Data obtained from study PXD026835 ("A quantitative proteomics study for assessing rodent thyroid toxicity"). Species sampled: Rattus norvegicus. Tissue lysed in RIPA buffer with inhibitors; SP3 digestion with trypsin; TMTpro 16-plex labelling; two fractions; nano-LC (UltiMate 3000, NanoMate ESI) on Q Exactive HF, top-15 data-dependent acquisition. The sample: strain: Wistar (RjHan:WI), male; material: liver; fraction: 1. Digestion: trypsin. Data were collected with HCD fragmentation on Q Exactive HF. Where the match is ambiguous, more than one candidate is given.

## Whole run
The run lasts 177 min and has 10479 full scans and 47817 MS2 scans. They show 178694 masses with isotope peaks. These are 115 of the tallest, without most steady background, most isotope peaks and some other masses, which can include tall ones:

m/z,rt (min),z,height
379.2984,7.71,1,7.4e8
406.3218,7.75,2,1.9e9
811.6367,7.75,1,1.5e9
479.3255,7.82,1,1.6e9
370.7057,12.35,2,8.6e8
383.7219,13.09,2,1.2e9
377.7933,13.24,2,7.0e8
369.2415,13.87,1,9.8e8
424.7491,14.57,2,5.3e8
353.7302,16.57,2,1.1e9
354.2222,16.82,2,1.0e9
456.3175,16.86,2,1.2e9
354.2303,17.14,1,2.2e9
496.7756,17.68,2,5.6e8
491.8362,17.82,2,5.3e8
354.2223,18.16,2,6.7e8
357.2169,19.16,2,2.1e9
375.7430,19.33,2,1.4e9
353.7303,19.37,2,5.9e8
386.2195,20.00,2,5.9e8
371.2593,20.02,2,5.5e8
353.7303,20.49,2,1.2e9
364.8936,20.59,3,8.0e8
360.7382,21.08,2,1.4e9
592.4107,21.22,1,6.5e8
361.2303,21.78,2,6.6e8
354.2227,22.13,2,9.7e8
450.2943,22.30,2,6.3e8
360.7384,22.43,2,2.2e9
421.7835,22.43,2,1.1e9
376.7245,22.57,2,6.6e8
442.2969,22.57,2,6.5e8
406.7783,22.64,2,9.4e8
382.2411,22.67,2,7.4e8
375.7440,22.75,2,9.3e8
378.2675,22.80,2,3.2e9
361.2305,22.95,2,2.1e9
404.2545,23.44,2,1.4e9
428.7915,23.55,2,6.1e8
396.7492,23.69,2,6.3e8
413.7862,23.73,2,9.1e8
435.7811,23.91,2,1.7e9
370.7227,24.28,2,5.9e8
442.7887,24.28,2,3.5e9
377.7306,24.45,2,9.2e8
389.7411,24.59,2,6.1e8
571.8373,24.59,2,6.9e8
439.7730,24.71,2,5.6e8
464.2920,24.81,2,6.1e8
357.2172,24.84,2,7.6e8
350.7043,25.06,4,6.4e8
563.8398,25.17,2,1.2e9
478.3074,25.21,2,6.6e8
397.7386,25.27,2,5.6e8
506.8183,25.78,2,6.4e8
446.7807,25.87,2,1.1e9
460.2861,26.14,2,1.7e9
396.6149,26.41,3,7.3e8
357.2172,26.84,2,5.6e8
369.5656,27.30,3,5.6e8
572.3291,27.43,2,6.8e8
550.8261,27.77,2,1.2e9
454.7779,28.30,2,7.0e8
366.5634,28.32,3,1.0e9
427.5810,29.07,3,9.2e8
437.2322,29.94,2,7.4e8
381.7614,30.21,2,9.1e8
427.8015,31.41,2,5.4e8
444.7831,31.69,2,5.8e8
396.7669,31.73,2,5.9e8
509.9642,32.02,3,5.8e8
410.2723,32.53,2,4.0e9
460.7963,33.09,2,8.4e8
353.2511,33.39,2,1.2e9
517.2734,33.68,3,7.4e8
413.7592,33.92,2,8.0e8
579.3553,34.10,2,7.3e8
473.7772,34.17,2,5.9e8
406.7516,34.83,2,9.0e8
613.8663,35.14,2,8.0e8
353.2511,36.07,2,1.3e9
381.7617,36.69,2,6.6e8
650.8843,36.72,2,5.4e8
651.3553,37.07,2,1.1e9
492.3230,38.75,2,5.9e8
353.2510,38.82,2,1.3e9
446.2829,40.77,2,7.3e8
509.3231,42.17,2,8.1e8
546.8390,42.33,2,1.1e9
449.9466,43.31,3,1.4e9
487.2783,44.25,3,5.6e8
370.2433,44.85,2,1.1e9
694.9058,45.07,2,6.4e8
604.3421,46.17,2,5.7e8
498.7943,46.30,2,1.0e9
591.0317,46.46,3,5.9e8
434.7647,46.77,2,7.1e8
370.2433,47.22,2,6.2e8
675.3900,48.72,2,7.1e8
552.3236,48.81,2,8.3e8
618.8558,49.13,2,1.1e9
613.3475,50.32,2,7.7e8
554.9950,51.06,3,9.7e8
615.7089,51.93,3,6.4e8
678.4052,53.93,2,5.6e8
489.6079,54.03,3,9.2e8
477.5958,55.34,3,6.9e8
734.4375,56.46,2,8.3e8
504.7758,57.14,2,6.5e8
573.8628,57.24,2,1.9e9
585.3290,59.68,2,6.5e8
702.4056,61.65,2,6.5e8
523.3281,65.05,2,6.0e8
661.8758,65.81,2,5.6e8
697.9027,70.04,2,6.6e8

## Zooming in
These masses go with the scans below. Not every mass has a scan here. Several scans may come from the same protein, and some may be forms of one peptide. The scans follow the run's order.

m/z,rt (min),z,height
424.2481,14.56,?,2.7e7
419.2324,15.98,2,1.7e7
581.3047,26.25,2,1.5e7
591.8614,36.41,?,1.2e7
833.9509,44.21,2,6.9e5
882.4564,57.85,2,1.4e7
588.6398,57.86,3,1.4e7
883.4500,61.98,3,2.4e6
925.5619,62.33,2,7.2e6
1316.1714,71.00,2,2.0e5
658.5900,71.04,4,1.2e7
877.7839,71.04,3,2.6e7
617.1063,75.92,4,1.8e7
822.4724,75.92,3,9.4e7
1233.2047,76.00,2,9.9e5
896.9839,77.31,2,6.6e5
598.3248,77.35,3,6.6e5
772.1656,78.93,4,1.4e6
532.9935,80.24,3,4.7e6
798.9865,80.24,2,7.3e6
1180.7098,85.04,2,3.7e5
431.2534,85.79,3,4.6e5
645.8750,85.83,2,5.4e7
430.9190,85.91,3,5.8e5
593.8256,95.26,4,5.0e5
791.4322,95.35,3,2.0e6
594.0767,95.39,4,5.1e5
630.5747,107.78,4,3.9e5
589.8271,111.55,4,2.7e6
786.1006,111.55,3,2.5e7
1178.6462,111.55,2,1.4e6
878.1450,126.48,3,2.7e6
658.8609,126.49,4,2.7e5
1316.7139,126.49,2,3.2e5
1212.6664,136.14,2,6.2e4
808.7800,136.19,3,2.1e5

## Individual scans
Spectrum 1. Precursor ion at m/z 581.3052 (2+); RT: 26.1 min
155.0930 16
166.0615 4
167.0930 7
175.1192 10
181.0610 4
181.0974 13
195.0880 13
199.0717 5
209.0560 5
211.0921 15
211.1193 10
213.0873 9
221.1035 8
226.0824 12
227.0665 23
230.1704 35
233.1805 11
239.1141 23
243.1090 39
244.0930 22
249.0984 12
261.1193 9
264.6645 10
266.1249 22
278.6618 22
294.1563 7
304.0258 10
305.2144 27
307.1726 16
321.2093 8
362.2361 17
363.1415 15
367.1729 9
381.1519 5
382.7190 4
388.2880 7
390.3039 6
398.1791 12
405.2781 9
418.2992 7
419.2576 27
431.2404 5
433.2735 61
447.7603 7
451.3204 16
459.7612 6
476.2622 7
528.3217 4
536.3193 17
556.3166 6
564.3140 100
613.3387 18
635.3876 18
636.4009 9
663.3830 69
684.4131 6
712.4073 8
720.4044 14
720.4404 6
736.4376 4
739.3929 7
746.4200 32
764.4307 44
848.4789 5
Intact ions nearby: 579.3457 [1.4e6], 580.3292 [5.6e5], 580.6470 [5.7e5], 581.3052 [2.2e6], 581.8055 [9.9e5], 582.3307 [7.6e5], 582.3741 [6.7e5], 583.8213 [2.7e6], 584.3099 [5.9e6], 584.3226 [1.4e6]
Sequences that fit:
#1 (tmtpro)-GAMVTHQN (confidence 99%)
Assigned peaks:
y2-H2O+: 243.1090
y2-NH3+: 244.0930
y2+: 261.1193
cleaved tag: 305.2144
b1+: 362.2361
int THQ: 367.1729
y3-NH3+: 381.1519
y3+: 398.1791
a2+: 405.2781
b2+: 433.2735
a3+: 536.3193
b3+: 564.3140
a4+: 635.3876
b4+: 663.3830
a5+: 736.4376
b5-H2O+: 746.4200
b5+: 764.4307

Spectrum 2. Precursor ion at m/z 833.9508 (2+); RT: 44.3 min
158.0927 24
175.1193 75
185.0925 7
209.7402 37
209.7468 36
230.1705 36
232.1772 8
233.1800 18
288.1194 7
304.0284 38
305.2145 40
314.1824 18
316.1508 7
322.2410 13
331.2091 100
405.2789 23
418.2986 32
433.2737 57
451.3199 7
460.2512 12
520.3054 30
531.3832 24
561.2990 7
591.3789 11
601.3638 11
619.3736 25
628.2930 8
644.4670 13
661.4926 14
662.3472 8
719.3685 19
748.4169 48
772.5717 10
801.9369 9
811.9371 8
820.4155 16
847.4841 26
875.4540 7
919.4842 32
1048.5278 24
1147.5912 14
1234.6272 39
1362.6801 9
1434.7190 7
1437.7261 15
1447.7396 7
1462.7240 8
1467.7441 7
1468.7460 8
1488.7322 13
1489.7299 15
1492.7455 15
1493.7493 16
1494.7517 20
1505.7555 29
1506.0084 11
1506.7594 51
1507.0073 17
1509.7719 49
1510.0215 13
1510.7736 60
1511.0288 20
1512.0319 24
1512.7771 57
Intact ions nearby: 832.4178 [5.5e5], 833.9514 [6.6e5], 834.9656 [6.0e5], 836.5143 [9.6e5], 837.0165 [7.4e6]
Sequences that fit:
#1 (tmtpro)-QSVEVTGTTEGVR (confidence 99%)
Assigned peaks:
y1-NH3+: 158.0927
y1+: 175.1193
int TEG: 288.1194
cleaved tag: 305.2145
y3-NH3+: 314.1824
int SVE: 316.1508
y3+: 331.2091
a1+: 405.2789
b1+: 433.2737
y4+: 460.2512
b2+: 520.3054
y5+: 561.2990
a3+: 591.3789
b3-H2O+: 601.3638
b3+: 619.3736
y6+: 662.3472
y7+: 719.3685
b4+: 748.4169
y8+: 820.4155
b5+: 847.4841
y9+: 919.4842
y10+: 1048.5278
y11+: 1147.5912
y12+: 1234.6272

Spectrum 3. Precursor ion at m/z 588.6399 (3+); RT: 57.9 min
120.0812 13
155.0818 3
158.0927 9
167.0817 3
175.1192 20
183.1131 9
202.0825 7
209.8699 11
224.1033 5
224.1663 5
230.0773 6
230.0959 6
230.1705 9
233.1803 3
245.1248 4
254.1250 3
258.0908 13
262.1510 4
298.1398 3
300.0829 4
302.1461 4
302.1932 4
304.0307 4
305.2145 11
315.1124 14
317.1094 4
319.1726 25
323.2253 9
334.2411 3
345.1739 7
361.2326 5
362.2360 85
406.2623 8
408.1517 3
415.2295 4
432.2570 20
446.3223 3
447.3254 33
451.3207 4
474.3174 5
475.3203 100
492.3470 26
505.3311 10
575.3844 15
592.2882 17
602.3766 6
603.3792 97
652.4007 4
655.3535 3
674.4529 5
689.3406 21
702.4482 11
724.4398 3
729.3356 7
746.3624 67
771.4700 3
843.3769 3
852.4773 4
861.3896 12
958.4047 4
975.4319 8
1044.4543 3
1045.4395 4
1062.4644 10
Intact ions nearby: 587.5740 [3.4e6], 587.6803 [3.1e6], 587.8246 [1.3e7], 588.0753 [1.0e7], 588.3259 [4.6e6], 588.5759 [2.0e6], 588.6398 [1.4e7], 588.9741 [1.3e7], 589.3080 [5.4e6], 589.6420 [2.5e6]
Sequences that fit:
#1 (tmtpro)-GIQVSNDGPC(cam)LGSR (confidence 99%)
Assigned peaks:
int GP: 155.0818
y1-NH3+: 158.0927
y1+: 175.1192
int SN: 202.0825
int ND: 230.0773
int PC(cam)-CO: 230.0959
y2-NH3+: 245.1248
int PC(cam): 258.0908
y2+: 262.1510
y3-NH3+: 302.1461
cleaved tag: 305.2145
int GPC(cam): 315.1124
int SND: 317.1094
y3+: 319.1726
a1+: 334.2411
y6++: 345.1739
b1+: 362.2360
y4-NH3+: 415.2295
y4+: 432.2570
a2+: 447.3254
b2+: 475.3203
a3+: 575.3844
y5+: 592.2882
b3+: 603.3792
a4+: 674.4529
y6+: 689.3406
b4+: 702.4482
y7-NH3+: 729.3356
y7+: 746.3624
b5-H2O+: 771.4700
y8-H2O+: 843.3769
y8+: 861.3896
y9-NH3+: 958.4047
y9+: 975.4319
y10-H2O+: 1044.4543
y10-NH3+: 1045.4395
y10+: 1062.4644

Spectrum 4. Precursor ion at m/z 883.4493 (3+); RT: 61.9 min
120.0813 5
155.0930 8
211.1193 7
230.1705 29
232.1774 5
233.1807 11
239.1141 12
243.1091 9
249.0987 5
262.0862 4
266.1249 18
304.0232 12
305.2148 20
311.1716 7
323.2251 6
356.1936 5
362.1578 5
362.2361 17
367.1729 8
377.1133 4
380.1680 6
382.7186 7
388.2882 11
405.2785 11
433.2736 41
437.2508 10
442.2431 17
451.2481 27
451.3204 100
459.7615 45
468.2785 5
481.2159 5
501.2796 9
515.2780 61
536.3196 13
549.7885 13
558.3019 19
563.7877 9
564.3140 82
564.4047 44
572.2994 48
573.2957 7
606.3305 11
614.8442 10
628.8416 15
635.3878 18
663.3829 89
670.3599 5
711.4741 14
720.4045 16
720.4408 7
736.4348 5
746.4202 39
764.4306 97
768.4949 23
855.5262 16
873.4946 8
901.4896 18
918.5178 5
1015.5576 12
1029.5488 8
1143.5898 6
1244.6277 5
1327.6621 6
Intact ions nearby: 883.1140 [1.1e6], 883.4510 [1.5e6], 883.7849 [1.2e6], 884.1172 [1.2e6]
Sequences that fit:
#1 (tmtpro)-GAMVTHQNIM(ox)NDC(cam)SGFIK(tmtpro) as its M+1 isotope (confidence 99%)
Assigned peaks:
imm F: 120.0813
int TH-CO: 211.1193
int TH: 239.1141
int QN: 243.1091
int M(ox)N: 262.0862
int HQ: 266.1249
cleaved tag: 305.2148
int QNI: 356.1936
b1+: 362.2361
int THQ: 367.1729
int M(ox)ND: 377.1133
int HQN: 380.1680
a2+: 405.2785
b2+: 433.2736
b6-H2O++: 442.2431
b6++: 451.2481
y1+: 451.3204
int THQN: 481.2159
b7++: 515.2780
a3+: 536.3196
b8-NH3++: 563.7877
b3+: 564.3140
y2+: 564.4047
b8++: 572.2994
b9++: 628.8416
a4+: 635.3878
b4+: 663.3829
y3+: 711.4741
a5+: 736.4348
b5-H2O+: 746.4202
b5+: 764.4306
y4+: 768.4949
y5+: 855.5262
a6+: 873.4946
b6+: 901.4896
y6+: 1015.5576
b7+: 1029.5488
b8+: 1143.5898
y8+: 1244.6277
y9-CH4SO+: 1327.6621

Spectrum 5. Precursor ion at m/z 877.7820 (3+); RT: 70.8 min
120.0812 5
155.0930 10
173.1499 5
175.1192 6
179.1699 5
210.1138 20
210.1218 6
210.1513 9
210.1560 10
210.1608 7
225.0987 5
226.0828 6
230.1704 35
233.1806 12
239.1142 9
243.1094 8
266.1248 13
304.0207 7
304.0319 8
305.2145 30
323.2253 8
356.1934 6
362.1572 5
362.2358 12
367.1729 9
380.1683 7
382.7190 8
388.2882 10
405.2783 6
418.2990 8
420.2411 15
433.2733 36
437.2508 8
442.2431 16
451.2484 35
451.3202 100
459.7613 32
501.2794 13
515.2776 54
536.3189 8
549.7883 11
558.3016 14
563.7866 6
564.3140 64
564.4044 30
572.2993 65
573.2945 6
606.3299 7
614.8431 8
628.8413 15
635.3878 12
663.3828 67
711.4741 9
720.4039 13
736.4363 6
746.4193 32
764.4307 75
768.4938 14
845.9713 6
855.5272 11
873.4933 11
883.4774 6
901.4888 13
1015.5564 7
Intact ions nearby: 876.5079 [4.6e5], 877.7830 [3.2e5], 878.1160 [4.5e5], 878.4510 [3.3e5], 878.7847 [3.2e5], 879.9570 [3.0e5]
Against scan 1, this peptide measures about 1469.73 Da heavier. The peaks in common include that scan's b1+, b2+, b3+, b4+ and b5+.
Sequences that fit:
#1 (tmtpro)-GAMVTHQNIMNDC(cam)SGFIK(tmtpro) (confidence 99%)
Assigned peaks:
imm F: 120.0812
int TH: 239.1142
int QN: 243.1094
int HQ: 266.1248
cleaved tag: 305.2145
int QNI: 356.1934
b1+: 362.2358
int THQ: 367.1729
int HQN: 380.1683
a2+: 405.2783
b2+: 433.2733
b6-H2O++: 442.2431
b6++: 451.2484
y1+: 451.3202
b7++: 515.2776
a3+: 536.3189
b8-NH3++: 563.7866
b3+: 564.3140
y2+: 564.4044
b8++: 572.2993
b9++: 628.8413
a4+: 635.3878
b4+: 663.3828
y3+: 711.4741
a5+: 736.4363
b5-H2O+: 746.4193
b5+: 764.4307
y4+: 768.4938
y5+: 855.5272
a6+: 873.4933
b6-H2O+: 883.4774
b6+: 901.4888
y6+: 1015.5564

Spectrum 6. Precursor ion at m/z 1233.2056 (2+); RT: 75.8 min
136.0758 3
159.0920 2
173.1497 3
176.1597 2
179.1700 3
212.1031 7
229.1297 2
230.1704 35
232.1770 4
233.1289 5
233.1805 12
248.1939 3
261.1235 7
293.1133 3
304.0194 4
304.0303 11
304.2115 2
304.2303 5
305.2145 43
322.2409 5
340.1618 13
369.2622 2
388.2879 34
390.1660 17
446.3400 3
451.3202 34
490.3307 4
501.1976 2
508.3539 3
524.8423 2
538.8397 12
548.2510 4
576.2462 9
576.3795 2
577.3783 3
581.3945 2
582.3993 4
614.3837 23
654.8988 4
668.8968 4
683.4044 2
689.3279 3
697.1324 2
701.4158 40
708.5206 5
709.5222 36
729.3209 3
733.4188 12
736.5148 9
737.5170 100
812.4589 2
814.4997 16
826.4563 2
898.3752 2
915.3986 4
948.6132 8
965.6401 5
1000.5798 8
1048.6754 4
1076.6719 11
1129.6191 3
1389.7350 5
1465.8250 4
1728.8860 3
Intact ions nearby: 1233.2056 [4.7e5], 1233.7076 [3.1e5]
Sequences that fit:
#1 (tmtpro)-K(tmtpro)PNQPYEWISYK(tmtpro) (confidence 99%)
Assigned peaks:
imm Y: 136.0758
imm W: 159.0920
int PN: 212.1031
int PY-CO: 233.1289
int PY: 261.1235
int YE: 293.1133
cleaved tag: 305.2145
int PNQ: 340.1618
int PYE: 390.1660
y1+: 451.3202
int PYEW: 576.2462
y2+: 614.3837
b6++: 668.8968
y3-H2O+: 683.4044
int PYEWI: 689.3279
y3+: 701.4158
a1+: 709.5222
int PNQPYE: 729.3209
b7++: 733.4188
b1+: 737.5170
y4+: 814.4997
b8++: 826.4563
b3+: 948.6132
y5+: 1000.5798
a4+: 1048.6754
b4+: 1076.6719
y6+: 1129.6191
y8+: 1389.7350
b7+: 1465.8250
y11+: 1728.8860

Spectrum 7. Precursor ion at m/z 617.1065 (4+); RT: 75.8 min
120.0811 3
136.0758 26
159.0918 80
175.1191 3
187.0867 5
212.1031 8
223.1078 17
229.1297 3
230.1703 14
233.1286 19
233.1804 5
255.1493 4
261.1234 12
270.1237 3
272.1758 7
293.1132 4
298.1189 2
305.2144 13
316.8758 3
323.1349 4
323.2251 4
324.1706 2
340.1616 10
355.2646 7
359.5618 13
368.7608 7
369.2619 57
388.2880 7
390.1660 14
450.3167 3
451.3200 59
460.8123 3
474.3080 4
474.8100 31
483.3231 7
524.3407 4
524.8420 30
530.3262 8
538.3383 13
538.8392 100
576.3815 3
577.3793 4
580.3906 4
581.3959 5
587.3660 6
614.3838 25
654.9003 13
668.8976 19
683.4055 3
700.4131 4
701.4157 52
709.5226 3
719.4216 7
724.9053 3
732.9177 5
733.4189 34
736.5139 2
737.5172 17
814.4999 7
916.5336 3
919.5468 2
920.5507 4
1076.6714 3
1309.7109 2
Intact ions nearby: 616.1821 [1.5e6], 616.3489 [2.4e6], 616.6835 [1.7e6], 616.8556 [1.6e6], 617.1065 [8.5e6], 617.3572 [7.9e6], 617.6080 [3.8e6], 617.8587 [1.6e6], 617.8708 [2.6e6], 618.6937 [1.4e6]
Same neutral mass as scan 6, at another charge and at about the same time. Shared peaks include that scan's b1+, b4+, b6++, b7++, y1+, y2+, y3+ and y4+.
Sequences that fit:
#1 (tmtpro)-K(tmtpro)PNQPYEWISYK(tmtpro) (confidence 99%)
Assigned peaks:
imm Y: 136.0758
imm W: 159.0918
int PN: 212.1031
int PY-CO: 233.1286
int PY: 261.1234
int YE: 293.1132
cleaved tag: 305.2144
int PNQ: 340.1616
b1++: 369.2619
int PYE: 390.1660
y1+: 451.3200
b3++: 474.8100
b4-NH3++: 530.3262
b4++: 538.8392
b5++: 587.3660
y2+: 614.3838
b6++: 668.8976
y3-H2O+: 683.4055
y3+: 701.4157
a1+: 709.5226
b7-NH3++: 724.9053
b7++: 733.4189
b1+: 737.5172
y4+: 814.4999
b4+: 1076.6714

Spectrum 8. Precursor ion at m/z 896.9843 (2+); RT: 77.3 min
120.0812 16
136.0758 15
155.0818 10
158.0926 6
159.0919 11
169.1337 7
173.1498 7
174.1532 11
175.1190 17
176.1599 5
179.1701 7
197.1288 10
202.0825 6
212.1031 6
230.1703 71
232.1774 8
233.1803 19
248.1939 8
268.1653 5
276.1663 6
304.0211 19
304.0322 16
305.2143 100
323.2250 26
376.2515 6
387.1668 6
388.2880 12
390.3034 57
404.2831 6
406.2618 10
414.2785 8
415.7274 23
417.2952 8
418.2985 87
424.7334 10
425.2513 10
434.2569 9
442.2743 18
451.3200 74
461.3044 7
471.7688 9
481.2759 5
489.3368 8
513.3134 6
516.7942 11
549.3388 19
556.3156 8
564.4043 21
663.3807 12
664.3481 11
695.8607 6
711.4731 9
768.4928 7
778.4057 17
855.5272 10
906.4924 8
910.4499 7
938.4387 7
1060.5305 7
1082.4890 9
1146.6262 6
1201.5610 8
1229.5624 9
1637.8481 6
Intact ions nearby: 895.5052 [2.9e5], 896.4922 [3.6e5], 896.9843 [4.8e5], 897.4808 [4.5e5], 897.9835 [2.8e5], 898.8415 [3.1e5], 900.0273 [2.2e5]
Compared with scan 5, this peptide measures about 838.37 Da lighter. Recurring here: that scan's y1+, y2+, y3+, y4+ and y5+.
Sequences that fit:
#1 (tmtpro)-IMNDC(cam)SGFIK(tmtpro) (confidence 99%)
Assigned peaks:
imm F: 120.0812
cleaved tag: 305.2143
a1+: 390.3034
b1+: 418.2985
y1+: 451.3200
b2+: 549.3388
y2+: 564.4043
b3+: 663.3807
y3+: 711.4731
y4+: 768.4928
b4+: 778.4057
y5+: 855.5272
a5+: 910.4499
b5+: 938.4387
b7+: 1082.4890
a8+: 1201.5610
b8+: 1229.5624

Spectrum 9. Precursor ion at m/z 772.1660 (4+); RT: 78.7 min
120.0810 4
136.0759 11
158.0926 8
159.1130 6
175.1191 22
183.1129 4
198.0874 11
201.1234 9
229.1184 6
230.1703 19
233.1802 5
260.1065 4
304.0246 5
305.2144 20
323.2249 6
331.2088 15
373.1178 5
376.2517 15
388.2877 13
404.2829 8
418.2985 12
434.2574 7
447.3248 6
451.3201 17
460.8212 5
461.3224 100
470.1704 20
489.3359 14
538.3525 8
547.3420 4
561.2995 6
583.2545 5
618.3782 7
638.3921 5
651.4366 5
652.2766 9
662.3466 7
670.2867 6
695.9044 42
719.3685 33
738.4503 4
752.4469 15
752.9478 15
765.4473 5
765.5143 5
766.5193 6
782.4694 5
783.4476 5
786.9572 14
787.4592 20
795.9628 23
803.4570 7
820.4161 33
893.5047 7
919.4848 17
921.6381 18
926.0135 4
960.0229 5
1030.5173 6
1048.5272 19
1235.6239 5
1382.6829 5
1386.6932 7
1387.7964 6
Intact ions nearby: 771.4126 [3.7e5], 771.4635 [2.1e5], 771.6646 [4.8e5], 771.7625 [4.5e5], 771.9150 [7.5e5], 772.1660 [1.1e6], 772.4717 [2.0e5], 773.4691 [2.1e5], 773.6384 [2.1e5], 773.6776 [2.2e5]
Sequences that fit:
#1 (tmtpro)-ALK(tmtpro)PPC(cam)DLSMQSVEVTGTTEGVR as its M+2 isotope (confidence 98%)
Assigned peaks:
y1-NH3+: 158.0926
y1+: 175.1191
int LS-H2O: 183.1129
int LS: 201.1234
int DL: 229.1184
int MQ: 260.1065
cleaved tag: 305.2144
y3+: 331.2088
int PC(cam)D: 373.1178
b1+: 376.2517
b3++: 461.3224
int PPC(cam)D: 470.1704
b2+: 489.3359
y5+: 561.2995
int PPC(cam)DL: 583.2545
b6++: 638.3921
y6+: 662.3466
int PPC(cam)DLS: 670.2867
b7++: 695.9044
y7+: 719.3685
b8++: 752.4469
b8++ 13C: 752.9478
b9-H2O++: 786.9572
b9-H2O++ 13C: 787.4592
b9++: 795.9628
y8+: 820.4161
y9+: 919.4848
b3+: 921.6381
b12-H2O++: 960.0229
y10-H2O+: 1030.5173
y10+: 1048.5272

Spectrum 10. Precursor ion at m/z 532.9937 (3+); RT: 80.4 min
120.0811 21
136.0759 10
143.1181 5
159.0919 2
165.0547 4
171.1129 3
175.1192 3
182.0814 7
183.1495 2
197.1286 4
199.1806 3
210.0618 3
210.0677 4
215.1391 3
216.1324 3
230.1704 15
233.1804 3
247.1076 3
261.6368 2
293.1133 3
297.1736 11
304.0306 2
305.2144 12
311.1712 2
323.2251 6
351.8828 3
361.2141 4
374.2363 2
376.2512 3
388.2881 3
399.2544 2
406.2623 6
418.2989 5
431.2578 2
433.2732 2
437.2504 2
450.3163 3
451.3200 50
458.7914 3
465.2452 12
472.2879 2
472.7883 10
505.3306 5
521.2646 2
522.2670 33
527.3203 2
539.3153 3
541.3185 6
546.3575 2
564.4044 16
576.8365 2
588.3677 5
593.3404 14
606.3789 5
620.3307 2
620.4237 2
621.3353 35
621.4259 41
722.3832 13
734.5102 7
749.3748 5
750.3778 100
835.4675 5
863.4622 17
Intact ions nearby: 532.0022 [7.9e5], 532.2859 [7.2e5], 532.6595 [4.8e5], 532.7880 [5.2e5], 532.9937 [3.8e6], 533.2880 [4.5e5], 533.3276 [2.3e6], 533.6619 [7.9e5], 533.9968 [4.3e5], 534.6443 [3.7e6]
Sequences that fit:
#1 (tmtpro)-C(cam)GVEIIGLK(tmtpro) (confidence 99%)
Assigned peaks:
int IG-CO: 143.1181
int IG: 171.1129
cleaved tag: 305.2144
a1+: 437.2504
y1+: 451.3200
b1+: 465.2452
b2+: 522.2670
precursor-NH3+++: 527.3203
y2+: 564.4044
a3+: 593.3404
b3+: 621.3353
y3+: 621.4259
a4+: 722.3832
y4+: 734.5102
b4+: 750.3778
a5+: 835.4675
b5+: 863.4622

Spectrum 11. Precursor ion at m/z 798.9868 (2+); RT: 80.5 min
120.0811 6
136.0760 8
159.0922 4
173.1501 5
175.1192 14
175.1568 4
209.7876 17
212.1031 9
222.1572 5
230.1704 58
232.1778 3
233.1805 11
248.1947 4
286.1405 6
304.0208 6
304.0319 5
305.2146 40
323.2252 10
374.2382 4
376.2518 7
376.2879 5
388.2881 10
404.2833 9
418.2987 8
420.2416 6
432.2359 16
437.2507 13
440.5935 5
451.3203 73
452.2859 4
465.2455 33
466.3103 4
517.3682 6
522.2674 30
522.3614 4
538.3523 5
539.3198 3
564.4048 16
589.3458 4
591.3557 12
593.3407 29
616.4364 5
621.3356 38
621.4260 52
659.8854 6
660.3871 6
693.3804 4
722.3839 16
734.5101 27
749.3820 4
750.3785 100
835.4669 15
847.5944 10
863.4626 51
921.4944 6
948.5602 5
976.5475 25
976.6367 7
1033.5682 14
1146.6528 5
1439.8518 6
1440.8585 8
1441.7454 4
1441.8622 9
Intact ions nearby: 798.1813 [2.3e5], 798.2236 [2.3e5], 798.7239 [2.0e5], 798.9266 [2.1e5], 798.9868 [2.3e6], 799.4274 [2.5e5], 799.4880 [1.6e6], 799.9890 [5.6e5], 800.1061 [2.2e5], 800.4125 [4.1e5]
The same neutral mass as scan 10, in a different charge state and at about the same time. Recurring here: scan 10's b2+, b3+, b4+, b5+, y1+, y2+, y3+ and y4+.
Sequences that fit:
#1 (tmtpro)-C(cam)GVEIIGLK(tmtpro) (confidence 99%)
Assigned peaks:
int GVE: 286.1405
cleaved tag: 305.2146
a1+: 437.2507
y1+: 451.3203
b1+: 465.2455
b2+: 522.2674
y7++: 538.3523
y2+: 564.4048
a3+: 593.3407
b3+: 621.3356
y3+: 621.4260
a4+: 722.3839
y4+: 734.5101
b4+: 750.3785
a5+: 835.4669
y5+: 847.5944
b5+: 863.4626
b6+: 976.5475
y6+: 976.6367
b7+: 1033.5682
b8+: 1146.6528

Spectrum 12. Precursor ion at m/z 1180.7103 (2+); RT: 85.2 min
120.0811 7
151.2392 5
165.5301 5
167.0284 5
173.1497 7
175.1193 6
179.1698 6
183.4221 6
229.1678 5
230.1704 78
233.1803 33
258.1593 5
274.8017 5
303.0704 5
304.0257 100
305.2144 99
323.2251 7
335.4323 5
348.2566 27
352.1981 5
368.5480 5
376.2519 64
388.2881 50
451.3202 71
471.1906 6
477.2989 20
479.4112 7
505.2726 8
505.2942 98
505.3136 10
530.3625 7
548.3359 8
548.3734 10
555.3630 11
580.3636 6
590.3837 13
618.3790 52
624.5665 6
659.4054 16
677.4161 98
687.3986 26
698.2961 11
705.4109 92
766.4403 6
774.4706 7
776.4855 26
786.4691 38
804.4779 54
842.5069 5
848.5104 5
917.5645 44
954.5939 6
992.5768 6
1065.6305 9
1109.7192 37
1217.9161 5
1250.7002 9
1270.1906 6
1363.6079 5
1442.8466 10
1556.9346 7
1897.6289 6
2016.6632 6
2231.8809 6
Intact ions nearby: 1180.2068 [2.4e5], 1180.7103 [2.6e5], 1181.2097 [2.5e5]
Sequences that fit:
#1 (tmtpro)-AELSVIFADK(tmtpro)PEK(tmtpro) as its M+1 isotope (confidence 99%)
Assigned peaks:
imm F: 120.0811
cleaved tag: 305.2144
a1+: 348.2566
b1+: 376.2519
y1+: 451.3202
a2+: 477.2989
b2+: 505.2942
int K(tmtpro)P: 530.3625
int DK(tmtpro): 548.3359
y2+: 580.3636
a3+: 590.3837
b3+: 618.3790
y3-H2O+: 659.4054
y3+: 677.4161
b4-H2O+: 687.3986
b4+: 705.4109
int FADK(tmtpro): 766.4403
a5+: 776.4855
b5-H2O+: 786.4691
b5+: 804.4779
b6+: 917.5645
y12++: 992.5768
y4+: 1109.7192
b9+: 1250.7002
y7+: 1442.8466

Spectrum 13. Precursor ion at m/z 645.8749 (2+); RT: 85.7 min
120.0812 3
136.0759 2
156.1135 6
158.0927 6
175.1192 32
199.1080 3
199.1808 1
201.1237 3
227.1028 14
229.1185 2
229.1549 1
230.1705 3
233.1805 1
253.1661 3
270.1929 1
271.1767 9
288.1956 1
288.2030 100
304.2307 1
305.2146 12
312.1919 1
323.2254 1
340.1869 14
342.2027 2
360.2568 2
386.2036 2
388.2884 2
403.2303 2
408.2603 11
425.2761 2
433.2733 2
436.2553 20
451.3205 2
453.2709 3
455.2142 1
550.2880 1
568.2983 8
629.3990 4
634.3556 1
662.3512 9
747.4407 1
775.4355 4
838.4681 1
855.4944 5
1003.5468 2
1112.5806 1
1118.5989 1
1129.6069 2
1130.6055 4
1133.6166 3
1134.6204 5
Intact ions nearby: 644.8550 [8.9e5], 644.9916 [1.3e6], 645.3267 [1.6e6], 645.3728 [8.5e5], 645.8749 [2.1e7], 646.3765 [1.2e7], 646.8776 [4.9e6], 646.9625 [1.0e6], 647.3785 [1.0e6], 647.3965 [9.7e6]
Sequences that fit:
#1 (tmtpro)-MPELIDIR (confidence 99%)
Assigned peaks:
y1-NH3+: 158.0927
y1+: 175.1192
int PE-CO: 199.1080
int ID-CO: 201.1237
int PE: 227.1028
int ID: 229.1185
y2-H2O+: 270.1929
y2-NH3+: 271.1767
y2+: 288.2030
cleaved tag: 305.2146
int PEL: 340.1869
int LID: 342.2027
y3-NH3+: 386.2036
y3+: 403.2303
a1+: 408.2603
b1+: 436.2553
int PELI: 453.2709
int PELID: 568.2983
y5+: 629.3990
a3+: 634.3556
b3+: 662.3512
a4+: 747.4407
b4+: 775.4355
y7-NH3+: 838.4681
y7+: 855.4944
b6+: 1003.5468

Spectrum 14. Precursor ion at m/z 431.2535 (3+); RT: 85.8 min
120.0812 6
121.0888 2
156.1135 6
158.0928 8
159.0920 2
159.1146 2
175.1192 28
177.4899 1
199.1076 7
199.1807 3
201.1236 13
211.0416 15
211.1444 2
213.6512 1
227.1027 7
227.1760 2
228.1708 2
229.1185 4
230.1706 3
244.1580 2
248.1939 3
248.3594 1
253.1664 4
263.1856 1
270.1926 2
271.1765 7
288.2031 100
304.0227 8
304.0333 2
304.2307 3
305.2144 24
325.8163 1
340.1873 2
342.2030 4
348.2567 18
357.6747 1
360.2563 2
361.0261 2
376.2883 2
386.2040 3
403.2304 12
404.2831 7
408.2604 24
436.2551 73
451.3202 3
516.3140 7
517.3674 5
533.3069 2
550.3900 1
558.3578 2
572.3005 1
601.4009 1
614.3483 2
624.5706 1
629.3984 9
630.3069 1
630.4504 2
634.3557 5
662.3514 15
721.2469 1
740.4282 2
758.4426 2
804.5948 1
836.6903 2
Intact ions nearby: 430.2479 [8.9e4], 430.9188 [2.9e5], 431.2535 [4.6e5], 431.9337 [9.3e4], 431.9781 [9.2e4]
Sequences that fit:
#1 (tmtpro)-MPELIDIR as its M+1 isotope (confidence 99%)
Assigned peaks:
y1-NH3+: 158.0928
y1+: 175.1192
int PE-CO: 199.1076
int LI-CO: 199.1807
int ID-CO: 201.1236
int PE: 227.1027
int LI: 227.1760
int ID: 229.1185
y2-H2O+: 270.1926
y2-NH3+: 271.1765
y2+: 288.2031
cleaved tag: 305.2144
int PEL: 340.1873
int LID: 342.2030
y3-NH3+: 386.2040
y3+: 403.2304
a1+: 408.2604
b1+: 436.2551
y4+: 516.3140
b2+: 533.3069
y5+: 629.3984
a3+: 634.3557
b3+: 662.3514
y6-H2O+: 740.4282
y6+: 758.4426

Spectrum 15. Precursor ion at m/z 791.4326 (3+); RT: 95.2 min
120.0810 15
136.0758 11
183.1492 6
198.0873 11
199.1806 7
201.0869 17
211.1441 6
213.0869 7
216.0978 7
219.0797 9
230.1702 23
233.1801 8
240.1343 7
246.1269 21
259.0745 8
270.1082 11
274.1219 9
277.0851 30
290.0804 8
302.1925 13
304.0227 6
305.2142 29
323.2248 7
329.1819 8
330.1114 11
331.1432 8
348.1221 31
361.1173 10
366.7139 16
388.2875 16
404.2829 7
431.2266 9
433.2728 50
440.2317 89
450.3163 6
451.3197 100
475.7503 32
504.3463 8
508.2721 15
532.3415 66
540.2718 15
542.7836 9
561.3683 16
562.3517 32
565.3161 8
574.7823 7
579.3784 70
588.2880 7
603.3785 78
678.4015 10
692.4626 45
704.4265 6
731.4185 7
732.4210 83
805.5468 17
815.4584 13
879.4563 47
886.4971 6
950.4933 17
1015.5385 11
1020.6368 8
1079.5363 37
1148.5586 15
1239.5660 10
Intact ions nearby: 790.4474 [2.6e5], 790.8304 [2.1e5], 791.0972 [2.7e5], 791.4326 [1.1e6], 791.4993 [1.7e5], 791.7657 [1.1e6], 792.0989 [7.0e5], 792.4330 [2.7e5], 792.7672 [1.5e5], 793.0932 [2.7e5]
Sequences that fit:
#1 (tmtpro)-QVAEM(ox)AEC(cam)IGSALIQK(tmtpro) (confidence 99%)
Assigned peaks:
int GSA-H2O: 198.0873
int AE: 201.0869
int GSA: 216.0978
int M(ox)A: 219.0797
int C(cam)I-CO: 246.1269
int EM(ox)-H2O: 259.0745
int C(cam)I: 274.1219
int EM(ox): 277.0851
int EC(cam): 290.0804
cleaved tag: 305.2142
int IGSA: 329.1819
int AEM(ox)-H2O: 330.1114
int C(cam)IG: 331.1432
int AEM(ox): 348.1221
int AEC(cam): 361.1173
b1+: 433.2728
y1+: 451.3197
a2+: 504.3463
b2+: 532.3415
y2-H2O+: 561.3683
y2-NH3+: 562.3517
y2+: 579.3784
b3+: 603.3785
y3+: 692.4626
a4+: 704.4265
b4+: 732.4210
y4+: 805.5468
b5-CH4SO+: 815.4584
b5+: 879.4563
b6-CH4SO+: 886.4971
b6+: 950.4933
b7-CH4SO+: 1015.5385
y7+: 1020.6368
b7+: 1079.5363
b8+: 1239.5660

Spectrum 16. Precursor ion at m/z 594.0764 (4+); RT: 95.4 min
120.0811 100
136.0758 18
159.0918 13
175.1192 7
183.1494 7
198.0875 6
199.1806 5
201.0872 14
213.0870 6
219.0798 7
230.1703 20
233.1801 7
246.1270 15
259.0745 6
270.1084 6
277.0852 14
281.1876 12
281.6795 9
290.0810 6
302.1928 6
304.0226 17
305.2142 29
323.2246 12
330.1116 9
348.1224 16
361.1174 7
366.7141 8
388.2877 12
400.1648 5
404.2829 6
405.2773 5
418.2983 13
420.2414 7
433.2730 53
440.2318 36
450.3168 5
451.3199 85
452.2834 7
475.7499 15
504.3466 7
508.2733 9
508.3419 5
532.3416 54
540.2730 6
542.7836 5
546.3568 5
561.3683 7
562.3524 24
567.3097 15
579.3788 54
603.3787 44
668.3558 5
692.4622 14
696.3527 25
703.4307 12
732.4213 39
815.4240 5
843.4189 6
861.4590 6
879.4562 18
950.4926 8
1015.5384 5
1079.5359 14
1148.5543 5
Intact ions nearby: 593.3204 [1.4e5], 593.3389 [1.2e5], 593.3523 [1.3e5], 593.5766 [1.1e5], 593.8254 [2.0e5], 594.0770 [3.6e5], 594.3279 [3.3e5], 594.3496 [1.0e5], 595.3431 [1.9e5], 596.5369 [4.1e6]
Sequences that fit:
#1 (tmtpro)-QVAEM(ox)AEC(cam)IGSALIQK(tmtpro) as its M+1 isotope (confidence 99%)
Assigned peaks:
int AE: 201.0872
int M(ox)A: 219.0798
int EM(ox)-H2O: 259.0745
int EM(ox): 277.0852
y2-NH3++: 281.6795
int EC(cam): 290.0810
cleaved tag: 305.2142
int AEM(ox)-H2O: 330.1116
int AEM(ox): 348.1224
int AEC(cam): 361.1174
a1+: 405.2773
b1+: 433.2730
y1+: 451.3199
a2+: 504.3466
b2+: 532.3416
y2-H2O+: 561.3683
y2-NH3+: 562.3524
y2+: 579.3788
b3+: 603.3787
y3+: 692.4622
b4+: 732.4213
b5+: 879.4562
b6+: 950.4926
b7-CH4SO+: 1015.5384
b7+: 1079.5359

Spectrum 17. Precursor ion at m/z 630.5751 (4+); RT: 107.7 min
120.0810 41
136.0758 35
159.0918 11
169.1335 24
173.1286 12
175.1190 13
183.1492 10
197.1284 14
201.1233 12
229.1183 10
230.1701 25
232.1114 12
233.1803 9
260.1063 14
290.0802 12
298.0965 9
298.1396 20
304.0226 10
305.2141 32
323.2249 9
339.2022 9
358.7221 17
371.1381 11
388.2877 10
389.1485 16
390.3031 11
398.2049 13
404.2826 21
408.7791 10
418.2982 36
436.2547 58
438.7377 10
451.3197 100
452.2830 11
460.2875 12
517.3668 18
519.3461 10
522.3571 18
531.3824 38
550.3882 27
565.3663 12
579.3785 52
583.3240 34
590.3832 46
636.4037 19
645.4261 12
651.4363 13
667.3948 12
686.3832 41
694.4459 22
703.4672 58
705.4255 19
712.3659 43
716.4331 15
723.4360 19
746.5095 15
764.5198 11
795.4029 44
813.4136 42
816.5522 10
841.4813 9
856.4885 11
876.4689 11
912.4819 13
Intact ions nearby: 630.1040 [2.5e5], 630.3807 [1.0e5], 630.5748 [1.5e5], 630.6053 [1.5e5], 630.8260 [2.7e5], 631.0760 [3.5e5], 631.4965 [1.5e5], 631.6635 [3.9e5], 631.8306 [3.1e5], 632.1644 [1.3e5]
Sequences that fit:
#1 (tmtpro)-MFETVVEC(cam)VMLC(cam)HGAK(tmtpro) (confidence 99%)
Assigned peaks:
imm F: 120.0810
cleaved tag: 305.2141
y4++: 358.7221
int VEC(cam)-H2O: 371.1381
int VEC(cam): 389.1485
b1+: 436.2547
y5++: 438.7377
y1+: 451.3197
y2+: 522.3571
y3+: 579.3785
b2+: 583.3240
b3+: 712.3659
y4+: 716.4331
b4-H2O+: 795.4029
b4+: 813.4136
y5+: 876.4689
b5+: 912.4819

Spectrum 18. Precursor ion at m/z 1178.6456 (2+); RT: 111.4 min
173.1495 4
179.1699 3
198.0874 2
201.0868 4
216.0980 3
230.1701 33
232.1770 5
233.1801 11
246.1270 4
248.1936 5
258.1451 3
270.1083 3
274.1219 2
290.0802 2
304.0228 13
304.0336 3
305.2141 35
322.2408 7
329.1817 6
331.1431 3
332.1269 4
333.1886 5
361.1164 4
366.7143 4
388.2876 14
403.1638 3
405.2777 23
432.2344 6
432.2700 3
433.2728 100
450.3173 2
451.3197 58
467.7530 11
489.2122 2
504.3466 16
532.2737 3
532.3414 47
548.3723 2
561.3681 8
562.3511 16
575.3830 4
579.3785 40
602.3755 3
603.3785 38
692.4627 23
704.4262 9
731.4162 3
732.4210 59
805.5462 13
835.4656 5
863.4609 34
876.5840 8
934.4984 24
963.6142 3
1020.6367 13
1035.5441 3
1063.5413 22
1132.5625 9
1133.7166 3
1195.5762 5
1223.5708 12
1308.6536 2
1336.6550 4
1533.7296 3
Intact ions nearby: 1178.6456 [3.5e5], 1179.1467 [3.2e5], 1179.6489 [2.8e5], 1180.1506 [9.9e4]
Against scan 15, the neutral mass is about 16.00 Da lighter. Shared peaks include that scan's b2+, b3+, b4+, y1+, y2+, y3+, y4+ and y7+. Moved by the same mass: that scan's b5+ to 863.4609, b6+ to 934.4984, b7+ to 1063.5413, b8+ to 1223.5708.
Sequences that fit:
#1 (tmtpro)-QVAEMAEC(cam)IGSALIQK(tmtpro) (confidence 99%)
Assigned peaks:
int GSA-H2O: 198.0874
int AE: 201.0868
int GSA: 216.0980
int C(cam)I-CO: 246.1270
int IGS: 258.1451
int C(cam)I: 274.1219
int EC(cam): 290.0802
cleaved tag: 305.2141
int IGSA: 329.1817
int C(cam)IG: 331.1431
int AEM: 332.1269
int AEC(cam): 361.1164
int EC(cam)I: 403.1638
a1+: 405.2777
b1+: 433.2728
y1+: 451.3197
a2+: 504.3466
b2+: 532.3414
y2-H2O+: 561.3681
y2-NH3+: 562.3511
a3+: 575.3830
y2+: 579.3785
b3+: 603.3785
y3+: 692.4627
a4+: 704.4262
b4+: 732.4210
y4+: 805.5462
a5+: 835.4656
b5+: 863.4609
y5+: 876.5840
b6+: 934.4984
y6+: 963.6142
y7+: 1020.6367
a7+: 1035.5441
b7+: 1063.5413
y8+: 1133.7166
a8+: 1195.5762
b8+: 1223.5708
a9+: 1308.6536
b9+: 1336.6550
b12-H2O+: 1533.7296

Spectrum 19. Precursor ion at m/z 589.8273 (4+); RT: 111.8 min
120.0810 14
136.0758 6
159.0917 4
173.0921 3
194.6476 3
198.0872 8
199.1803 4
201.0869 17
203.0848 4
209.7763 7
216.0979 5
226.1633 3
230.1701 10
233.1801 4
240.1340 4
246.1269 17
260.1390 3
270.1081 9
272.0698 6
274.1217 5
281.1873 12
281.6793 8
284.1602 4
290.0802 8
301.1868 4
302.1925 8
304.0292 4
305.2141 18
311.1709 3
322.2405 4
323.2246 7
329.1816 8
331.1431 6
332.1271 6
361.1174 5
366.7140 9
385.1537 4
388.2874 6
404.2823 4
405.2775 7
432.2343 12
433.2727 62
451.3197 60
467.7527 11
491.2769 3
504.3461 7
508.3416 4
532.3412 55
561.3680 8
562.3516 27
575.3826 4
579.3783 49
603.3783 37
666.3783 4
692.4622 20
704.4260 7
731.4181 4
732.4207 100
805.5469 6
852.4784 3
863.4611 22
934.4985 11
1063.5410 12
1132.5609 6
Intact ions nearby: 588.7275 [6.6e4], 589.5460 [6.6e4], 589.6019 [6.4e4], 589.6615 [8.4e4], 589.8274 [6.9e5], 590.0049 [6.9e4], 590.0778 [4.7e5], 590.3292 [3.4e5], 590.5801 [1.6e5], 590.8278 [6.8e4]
The same neutral mass as scan 18, in a different charge state and at about the same time. Shared peaks include scan 18's b4+, b5+, b6+, b7+, y1+, y2+, y3+ and y4+.
Sequences that fit:
#1 (tmtpro)-QVAEMAEC(cam)IGSALIQK(tmtpro) (confidence 99%)
Assigned peaks:
int AE-CO: 173.0921
int GSA-H2O: 198.0872
int AE: 201.0869
int MA: 203.0848
int GSA: 216.0979
y1++: 226.1633
int C(cam)I-CO: 246.1269
int EC(cam)-H2O: 272.0698
int C(cam)I: 274.1217
y2-NH3++: 281.6793
int EC(cam): 290.0802
cleaved tag: 305.2141
int IGSA: 329.1816
int C(cam)IG: 331.1431
int AEM: 332.1271
int AEC(cam): 361.1174
a1+: 405.2775
b1+: 433.2727
y1+: 451.3197
a2+: 504.3461
b2+: 532.3412
y2-H2O+: 561.3680
y2-NH3+: 562.3516
a3+: 575.3826
y2+: 579.3783
b3+: 603.3783
y3+: 692.4622
a4+: 704.4260
b4+: 732.4207
y4+: 805.5469
b5+: 863.4611
b6+: 934.4985
b7+: 1063.5410

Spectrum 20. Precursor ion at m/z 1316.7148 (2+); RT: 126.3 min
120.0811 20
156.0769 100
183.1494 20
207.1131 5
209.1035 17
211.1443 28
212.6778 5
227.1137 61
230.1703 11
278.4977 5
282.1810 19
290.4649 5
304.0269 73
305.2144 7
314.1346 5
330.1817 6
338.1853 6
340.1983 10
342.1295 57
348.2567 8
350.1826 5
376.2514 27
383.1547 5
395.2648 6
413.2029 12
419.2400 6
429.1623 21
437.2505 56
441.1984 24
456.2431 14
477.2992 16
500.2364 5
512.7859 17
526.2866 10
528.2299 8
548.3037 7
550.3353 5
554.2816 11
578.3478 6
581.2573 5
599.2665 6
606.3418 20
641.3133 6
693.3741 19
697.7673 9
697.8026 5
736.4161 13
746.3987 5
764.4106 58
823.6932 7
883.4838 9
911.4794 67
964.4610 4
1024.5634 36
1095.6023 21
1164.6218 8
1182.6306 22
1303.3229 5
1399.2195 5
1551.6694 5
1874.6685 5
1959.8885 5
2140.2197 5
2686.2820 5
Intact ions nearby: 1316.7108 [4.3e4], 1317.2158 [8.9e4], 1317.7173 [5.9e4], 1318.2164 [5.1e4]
Sequences that fit:
#1 (tmtpro)-ATESAFIASPEDVLISFLPLAH (confidence 99%)
Assigned peaks:
imm F: 120.0811
y1+: 156.0769
int LP-CO: 183.1494
y2-H2O+: 209.1035
int LP: 211.1443
y2+: 227.1137
int PLA: 282.1810
cleaved tag: 305.2144
int SPE: 314.1346
y3+: 340.1983
int PED: 342.1295
a1+: 348.2567
b1+: 376.2514
int LPLA: 395.2648
y4-H2O+: 419.2400
int SPED: 429.1623
y4+: 437.2505
int PEDV: 441.1984
b2+: 477.2992
y5+: 550.3353
int PEDVL: 554.2816
a3+: 578.3478
b3+: 606.3418
b4+: 693.3741
a5+: 736.4161
b5-H2O+: 746.3987
b5+: 764.4106
a6+: 883.4838
b6+: 911.4794
b7+: 1024.5634
b8+: 1095.6023
b9-H2O+: 1164.6218
b9+: 1182.6306

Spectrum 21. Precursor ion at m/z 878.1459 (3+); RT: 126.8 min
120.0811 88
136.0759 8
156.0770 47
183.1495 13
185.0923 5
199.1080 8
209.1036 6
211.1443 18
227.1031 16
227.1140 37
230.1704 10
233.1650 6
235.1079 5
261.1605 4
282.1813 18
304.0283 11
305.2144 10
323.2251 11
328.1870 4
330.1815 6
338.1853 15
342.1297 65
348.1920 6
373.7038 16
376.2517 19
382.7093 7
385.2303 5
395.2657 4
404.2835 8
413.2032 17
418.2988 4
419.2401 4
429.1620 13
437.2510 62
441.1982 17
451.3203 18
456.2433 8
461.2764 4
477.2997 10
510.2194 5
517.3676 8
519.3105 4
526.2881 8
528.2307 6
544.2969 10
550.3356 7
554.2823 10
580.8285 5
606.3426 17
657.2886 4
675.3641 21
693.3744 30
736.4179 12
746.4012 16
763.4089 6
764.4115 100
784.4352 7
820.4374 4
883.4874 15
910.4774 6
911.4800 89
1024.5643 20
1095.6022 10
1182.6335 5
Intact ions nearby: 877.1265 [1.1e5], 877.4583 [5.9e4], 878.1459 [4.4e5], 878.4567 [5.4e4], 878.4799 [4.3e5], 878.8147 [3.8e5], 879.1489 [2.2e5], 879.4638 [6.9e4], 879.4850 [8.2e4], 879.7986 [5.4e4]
The same neutral mass as scan 20, in a different charge state. Recurring here: scan 20's b6+, b7+, b8+, b9+, y1+, y2+, y4+ and y5+.
Sequences that fit:
#1 (tmtpro)-ATESAFIASPEDVLISFLPLAH (confidence 99%)
Assigned peaks:
imm F: 120.0811
y1+: 156.0770
int LP-CO: 183.1495
int SP: 185.0923
int PE-CO: 199.1080
y2-H2O+: 209.1036
int LP: 211.1443
int PE: 227.1031
y2+: 227.1140
int FI-CO: 233.1650
int SF: 235.1079
int FI: 261.1605
int PLA: 282.1813
cleaved tag: 305.2144
int DVL: 328.1870
int ISF-H2O: 330.1815
int PED: 342.1297
int ISF: 348.1920
b1+: 376.2517
int LPLA: 395.2657
y4-H2O+: 419.2401
int SPED: 429.1620
y4+: 437.2510
int PEDV: 441.1982
int LISF: 461.2764
b2+: 477.2997
y5+: 550.3356
int PEDVL: 554.2823
b3+: 606.3426
b4-H2O+: 675.3641
b4+: 693.3744
a5+: 736.4179
b5-H2O+: 746.4012
b5+: 764.4115
y7+: 784.4352
a6+: 883.4874
b6+: 911.4800
b7+: 1024.5643
b8+: 1095.6022
b9+: 1182.6335

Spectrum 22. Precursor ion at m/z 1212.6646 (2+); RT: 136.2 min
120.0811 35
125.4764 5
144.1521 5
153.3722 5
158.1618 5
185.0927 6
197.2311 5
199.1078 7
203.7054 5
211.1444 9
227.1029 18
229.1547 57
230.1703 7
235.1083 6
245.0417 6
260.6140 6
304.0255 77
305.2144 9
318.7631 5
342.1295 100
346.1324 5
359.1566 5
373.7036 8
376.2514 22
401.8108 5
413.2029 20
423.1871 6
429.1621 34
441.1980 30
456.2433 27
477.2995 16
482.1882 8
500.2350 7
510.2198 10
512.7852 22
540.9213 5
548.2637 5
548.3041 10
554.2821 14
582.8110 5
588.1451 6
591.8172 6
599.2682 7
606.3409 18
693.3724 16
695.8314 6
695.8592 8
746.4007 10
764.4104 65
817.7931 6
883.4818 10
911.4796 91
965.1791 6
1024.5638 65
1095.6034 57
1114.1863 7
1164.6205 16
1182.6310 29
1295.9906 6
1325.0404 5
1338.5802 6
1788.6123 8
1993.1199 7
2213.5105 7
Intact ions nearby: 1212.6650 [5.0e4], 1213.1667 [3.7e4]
Compared with scan 20, this peptide measures about 208.10 Da lighter. The peaks in common include scan 20's b2+, b3+, b4+, b5+, b6+, b7+, b8+ and b9+. Shifted by that mass: that scan's y4+ to 229.1547 (y2+ here).
Sequences that fit:
#1 (tmtpro)-ATESAFIASPEDVLISFLPL (confidence 99%)
Assigned peaks:
imm F: 120.0811
int SP: 185.0927
int PE-CO: 199.1078
y2-H2O+: 211.1444
int PE: 227.1029
y2+: 229.1547
int SF: 235.1083
cleaved tag: 305.2144
int PED: 342.1295
b1+: 376.2514
int SPED: 429.1621
int PEDV: 441.1980
b2+: 477.2995
int PEDVL: 554.2821
b3+: 606.3409
b4+: 693.3724
b5-H2O+: 746.4007
b5+: 764.4104
a6+: 883.4818
b6+: 911.4796
b7+: 1024.5638
b8+: 1095.6034
b9-H2O+: 1164.6205
b9+: 1182.6310

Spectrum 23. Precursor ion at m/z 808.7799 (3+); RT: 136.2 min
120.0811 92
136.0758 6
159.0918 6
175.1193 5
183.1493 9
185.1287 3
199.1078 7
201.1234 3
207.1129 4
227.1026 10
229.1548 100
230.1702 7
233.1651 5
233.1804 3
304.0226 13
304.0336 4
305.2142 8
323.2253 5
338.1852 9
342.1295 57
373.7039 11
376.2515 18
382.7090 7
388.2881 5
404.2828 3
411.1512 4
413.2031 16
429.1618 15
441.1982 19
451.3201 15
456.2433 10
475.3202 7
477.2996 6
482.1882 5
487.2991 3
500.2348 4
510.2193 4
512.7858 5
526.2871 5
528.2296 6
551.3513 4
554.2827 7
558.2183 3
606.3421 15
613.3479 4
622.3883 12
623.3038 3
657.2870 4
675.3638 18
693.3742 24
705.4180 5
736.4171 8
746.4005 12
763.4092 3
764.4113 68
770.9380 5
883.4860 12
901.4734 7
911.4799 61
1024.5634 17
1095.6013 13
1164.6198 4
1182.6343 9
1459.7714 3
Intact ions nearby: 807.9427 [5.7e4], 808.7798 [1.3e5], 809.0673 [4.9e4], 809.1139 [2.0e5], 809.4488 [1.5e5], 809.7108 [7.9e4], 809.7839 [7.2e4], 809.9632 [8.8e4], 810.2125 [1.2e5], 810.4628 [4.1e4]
The same neutral mass as scan 22, in a different charge state and at about the same time. The peaks in common include that scan's b3+, b4+, b5+, b6+, b7+, b8+, b9+ and y2+.
Sequences that fit:
#1 (tmtpro)-ATESAFIASPEDVLISFLPL (confidence 99%)
Assigned peaks:
imm F: 120.0811
int IA: 185.1287
int PE-CO: 199.1078
int IS: 201.1234
int PE: 227.1026
y2+: 229.1548
cleaved tag: 305.2142
int PED: 342.1295
b1+: 376.2515
int SPED: 429.1618
int PEDV: 441.1982
b2+: 477.2996
int PEDVL: 554.2827
b3+: 606.3421
b4-H2O+: 675.3638
b4+: 693.3742
a5+: 736.4171
b5-H2O+: 746.4005
b5+: 764.4113
a6+: 883.4860
b6+: 911.4799
b7+: 1024.5634
b8+: 1095.6013
b9-H2O+: 1164.6198
b9+: 1182.6343

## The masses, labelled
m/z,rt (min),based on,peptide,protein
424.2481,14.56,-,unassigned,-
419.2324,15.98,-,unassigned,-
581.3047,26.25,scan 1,(tmtpro)-GAMVTHQN,Acsl1
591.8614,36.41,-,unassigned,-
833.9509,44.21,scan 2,(tmtpro)-QSVEVTGTTEGVR,Acsl1
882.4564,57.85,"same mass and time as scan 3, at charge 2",(tmtpro)-GIQVSNDGPC(cam)LGSR,Acsl1
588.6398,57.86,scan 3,(tmtpro)-GIQVSNDGPC(cam)LGSR,Acsl1
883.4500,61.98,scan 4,(tmtpro)-GAMVTHQNIM(ox)NDC(cam)SGFIK(tmtpro) as its M+1 isotope,Acsl1
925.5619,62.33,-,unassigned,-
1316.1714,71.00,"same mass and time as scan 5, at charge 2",(tmtpro)-GAMVTHQNIMNDC(cam)SGFIK(tmtpro),Acsl1
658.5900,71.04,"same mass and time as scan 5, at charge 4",(tmtpro)-GAMVTHQNIMNDC(cam)SGFIK(tmtpro),Acsl1
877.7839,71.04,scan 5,(tmtpro)-GAMVTHQNIMNDC(cam)SGFIK(tmtpro),Acsl1
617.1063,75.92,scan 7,(tmtpro)-K(tmtpro)PNQPYEWISYK(tmtpro),Acsl1
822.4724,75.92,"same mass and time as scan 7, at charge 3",(tmtpro)-K(tmtpro)PNQPYEWISYK(tmtpro),Acsl1
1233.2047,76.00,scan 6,(tmtpro)-K(tmtpro)PNQPYEWISYK(tmtpro),Acsl1
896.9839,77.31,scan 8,(tmtpro)-IMNDC(cam)SGFIK(tmtpro),Acsl1
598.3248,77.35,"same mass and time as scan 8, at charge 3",(tmtpro)-IMNDC(cam)SGFIK(tmtpro),Acsl1
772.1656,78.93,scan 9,(tmtpro)-ALK(tmtpro)PPC(cam)DLSMQSVEVTGTTEGVR as its M+2 isotope,Acsl1
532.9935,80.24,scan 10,(tmtpro)-C(cam)GVEIIGLK(tmtpro),Acsl1
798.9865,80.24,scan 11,(tmtpro)-C(cam)GVEIIGLK(tmtpro),Acsl1
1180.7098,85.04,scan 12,(tmtpro)-AELSVIFADK(tmtpro)PEK(tmtpro) as its M+1 isotope,Acsl1
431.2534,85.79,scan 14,(tmtpro)-MPELIDIR as its M+1 isotope,Acsl1
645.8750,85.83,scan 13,(tmtpro)-MPELIDIR,Acsl1
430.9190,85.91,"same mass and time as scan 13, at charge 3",(tmtpro)-MPELIDIR,Acsl1
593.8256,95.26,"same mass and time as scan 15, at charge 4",(tmtpro)-QVAEM(ox)AEC(cam)IGSALIQK(tmtpro),Acsl1
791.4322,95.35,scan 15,(tmtpro)-QVAEM(ox)AEC(cam)IGSALIQK(tmtpro),Acsl1
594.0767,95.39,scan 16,(tmtpro)-QVAEM(ox)AEC(cam)IGSALIQK(tmtpro) as its M+1 isotope,Acsl1
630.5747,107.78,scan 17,(tmtpro)-MFETVVEC(cam)VMLC(cam)HGAK(tmtpro),Acsl1
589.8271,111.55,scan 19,(tmtpro)-QVAEMAEC(cam)IGSALIQK(tmtpro),Acsl1
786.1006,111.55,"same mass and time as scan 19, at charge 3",(tmtpro)-QVAEMAEC(cam)IGSALIQK(tmtpro),Acsl1
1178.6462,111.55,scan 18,(tmtpro)-QVAEMAEC(cam)IGSALIQK(tmtpro),Acsl1
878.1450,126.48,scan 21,(tmtpro)-ATESAFIASPEDVLISFLPLAH,Acsl1
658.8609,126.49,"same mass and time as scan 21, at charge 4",(tmtpro)-ATESAFIASPEDVLISFLPLAH,Acsl1
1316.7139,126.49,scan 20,(tmtpro)-ATESAFIASPEDVLISFLPLAH,Acsl1
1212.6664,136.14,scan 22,(tmtpro)-ATESAFIASPEDVLISFLPL,Acsl1
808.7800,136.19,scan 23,(tmtpro)-ATESAFIASPEDVLISFLPL,Acsl1

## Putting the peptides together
- Scans 1, 2, 3, 4, 5, 6, 7, 8, 9, 10, 11, 12, 13, 14, 15, 16, 17, 18, 19, 20, 21, 22 and 23: 14 peptides of Long-chain-fatty-acid--CoA ligase 1 (Acsl1, P18163). These scans cover residues 12-19, 50-72, 100-141, 194-206, 242-250 and 286-341 of its 699 residues.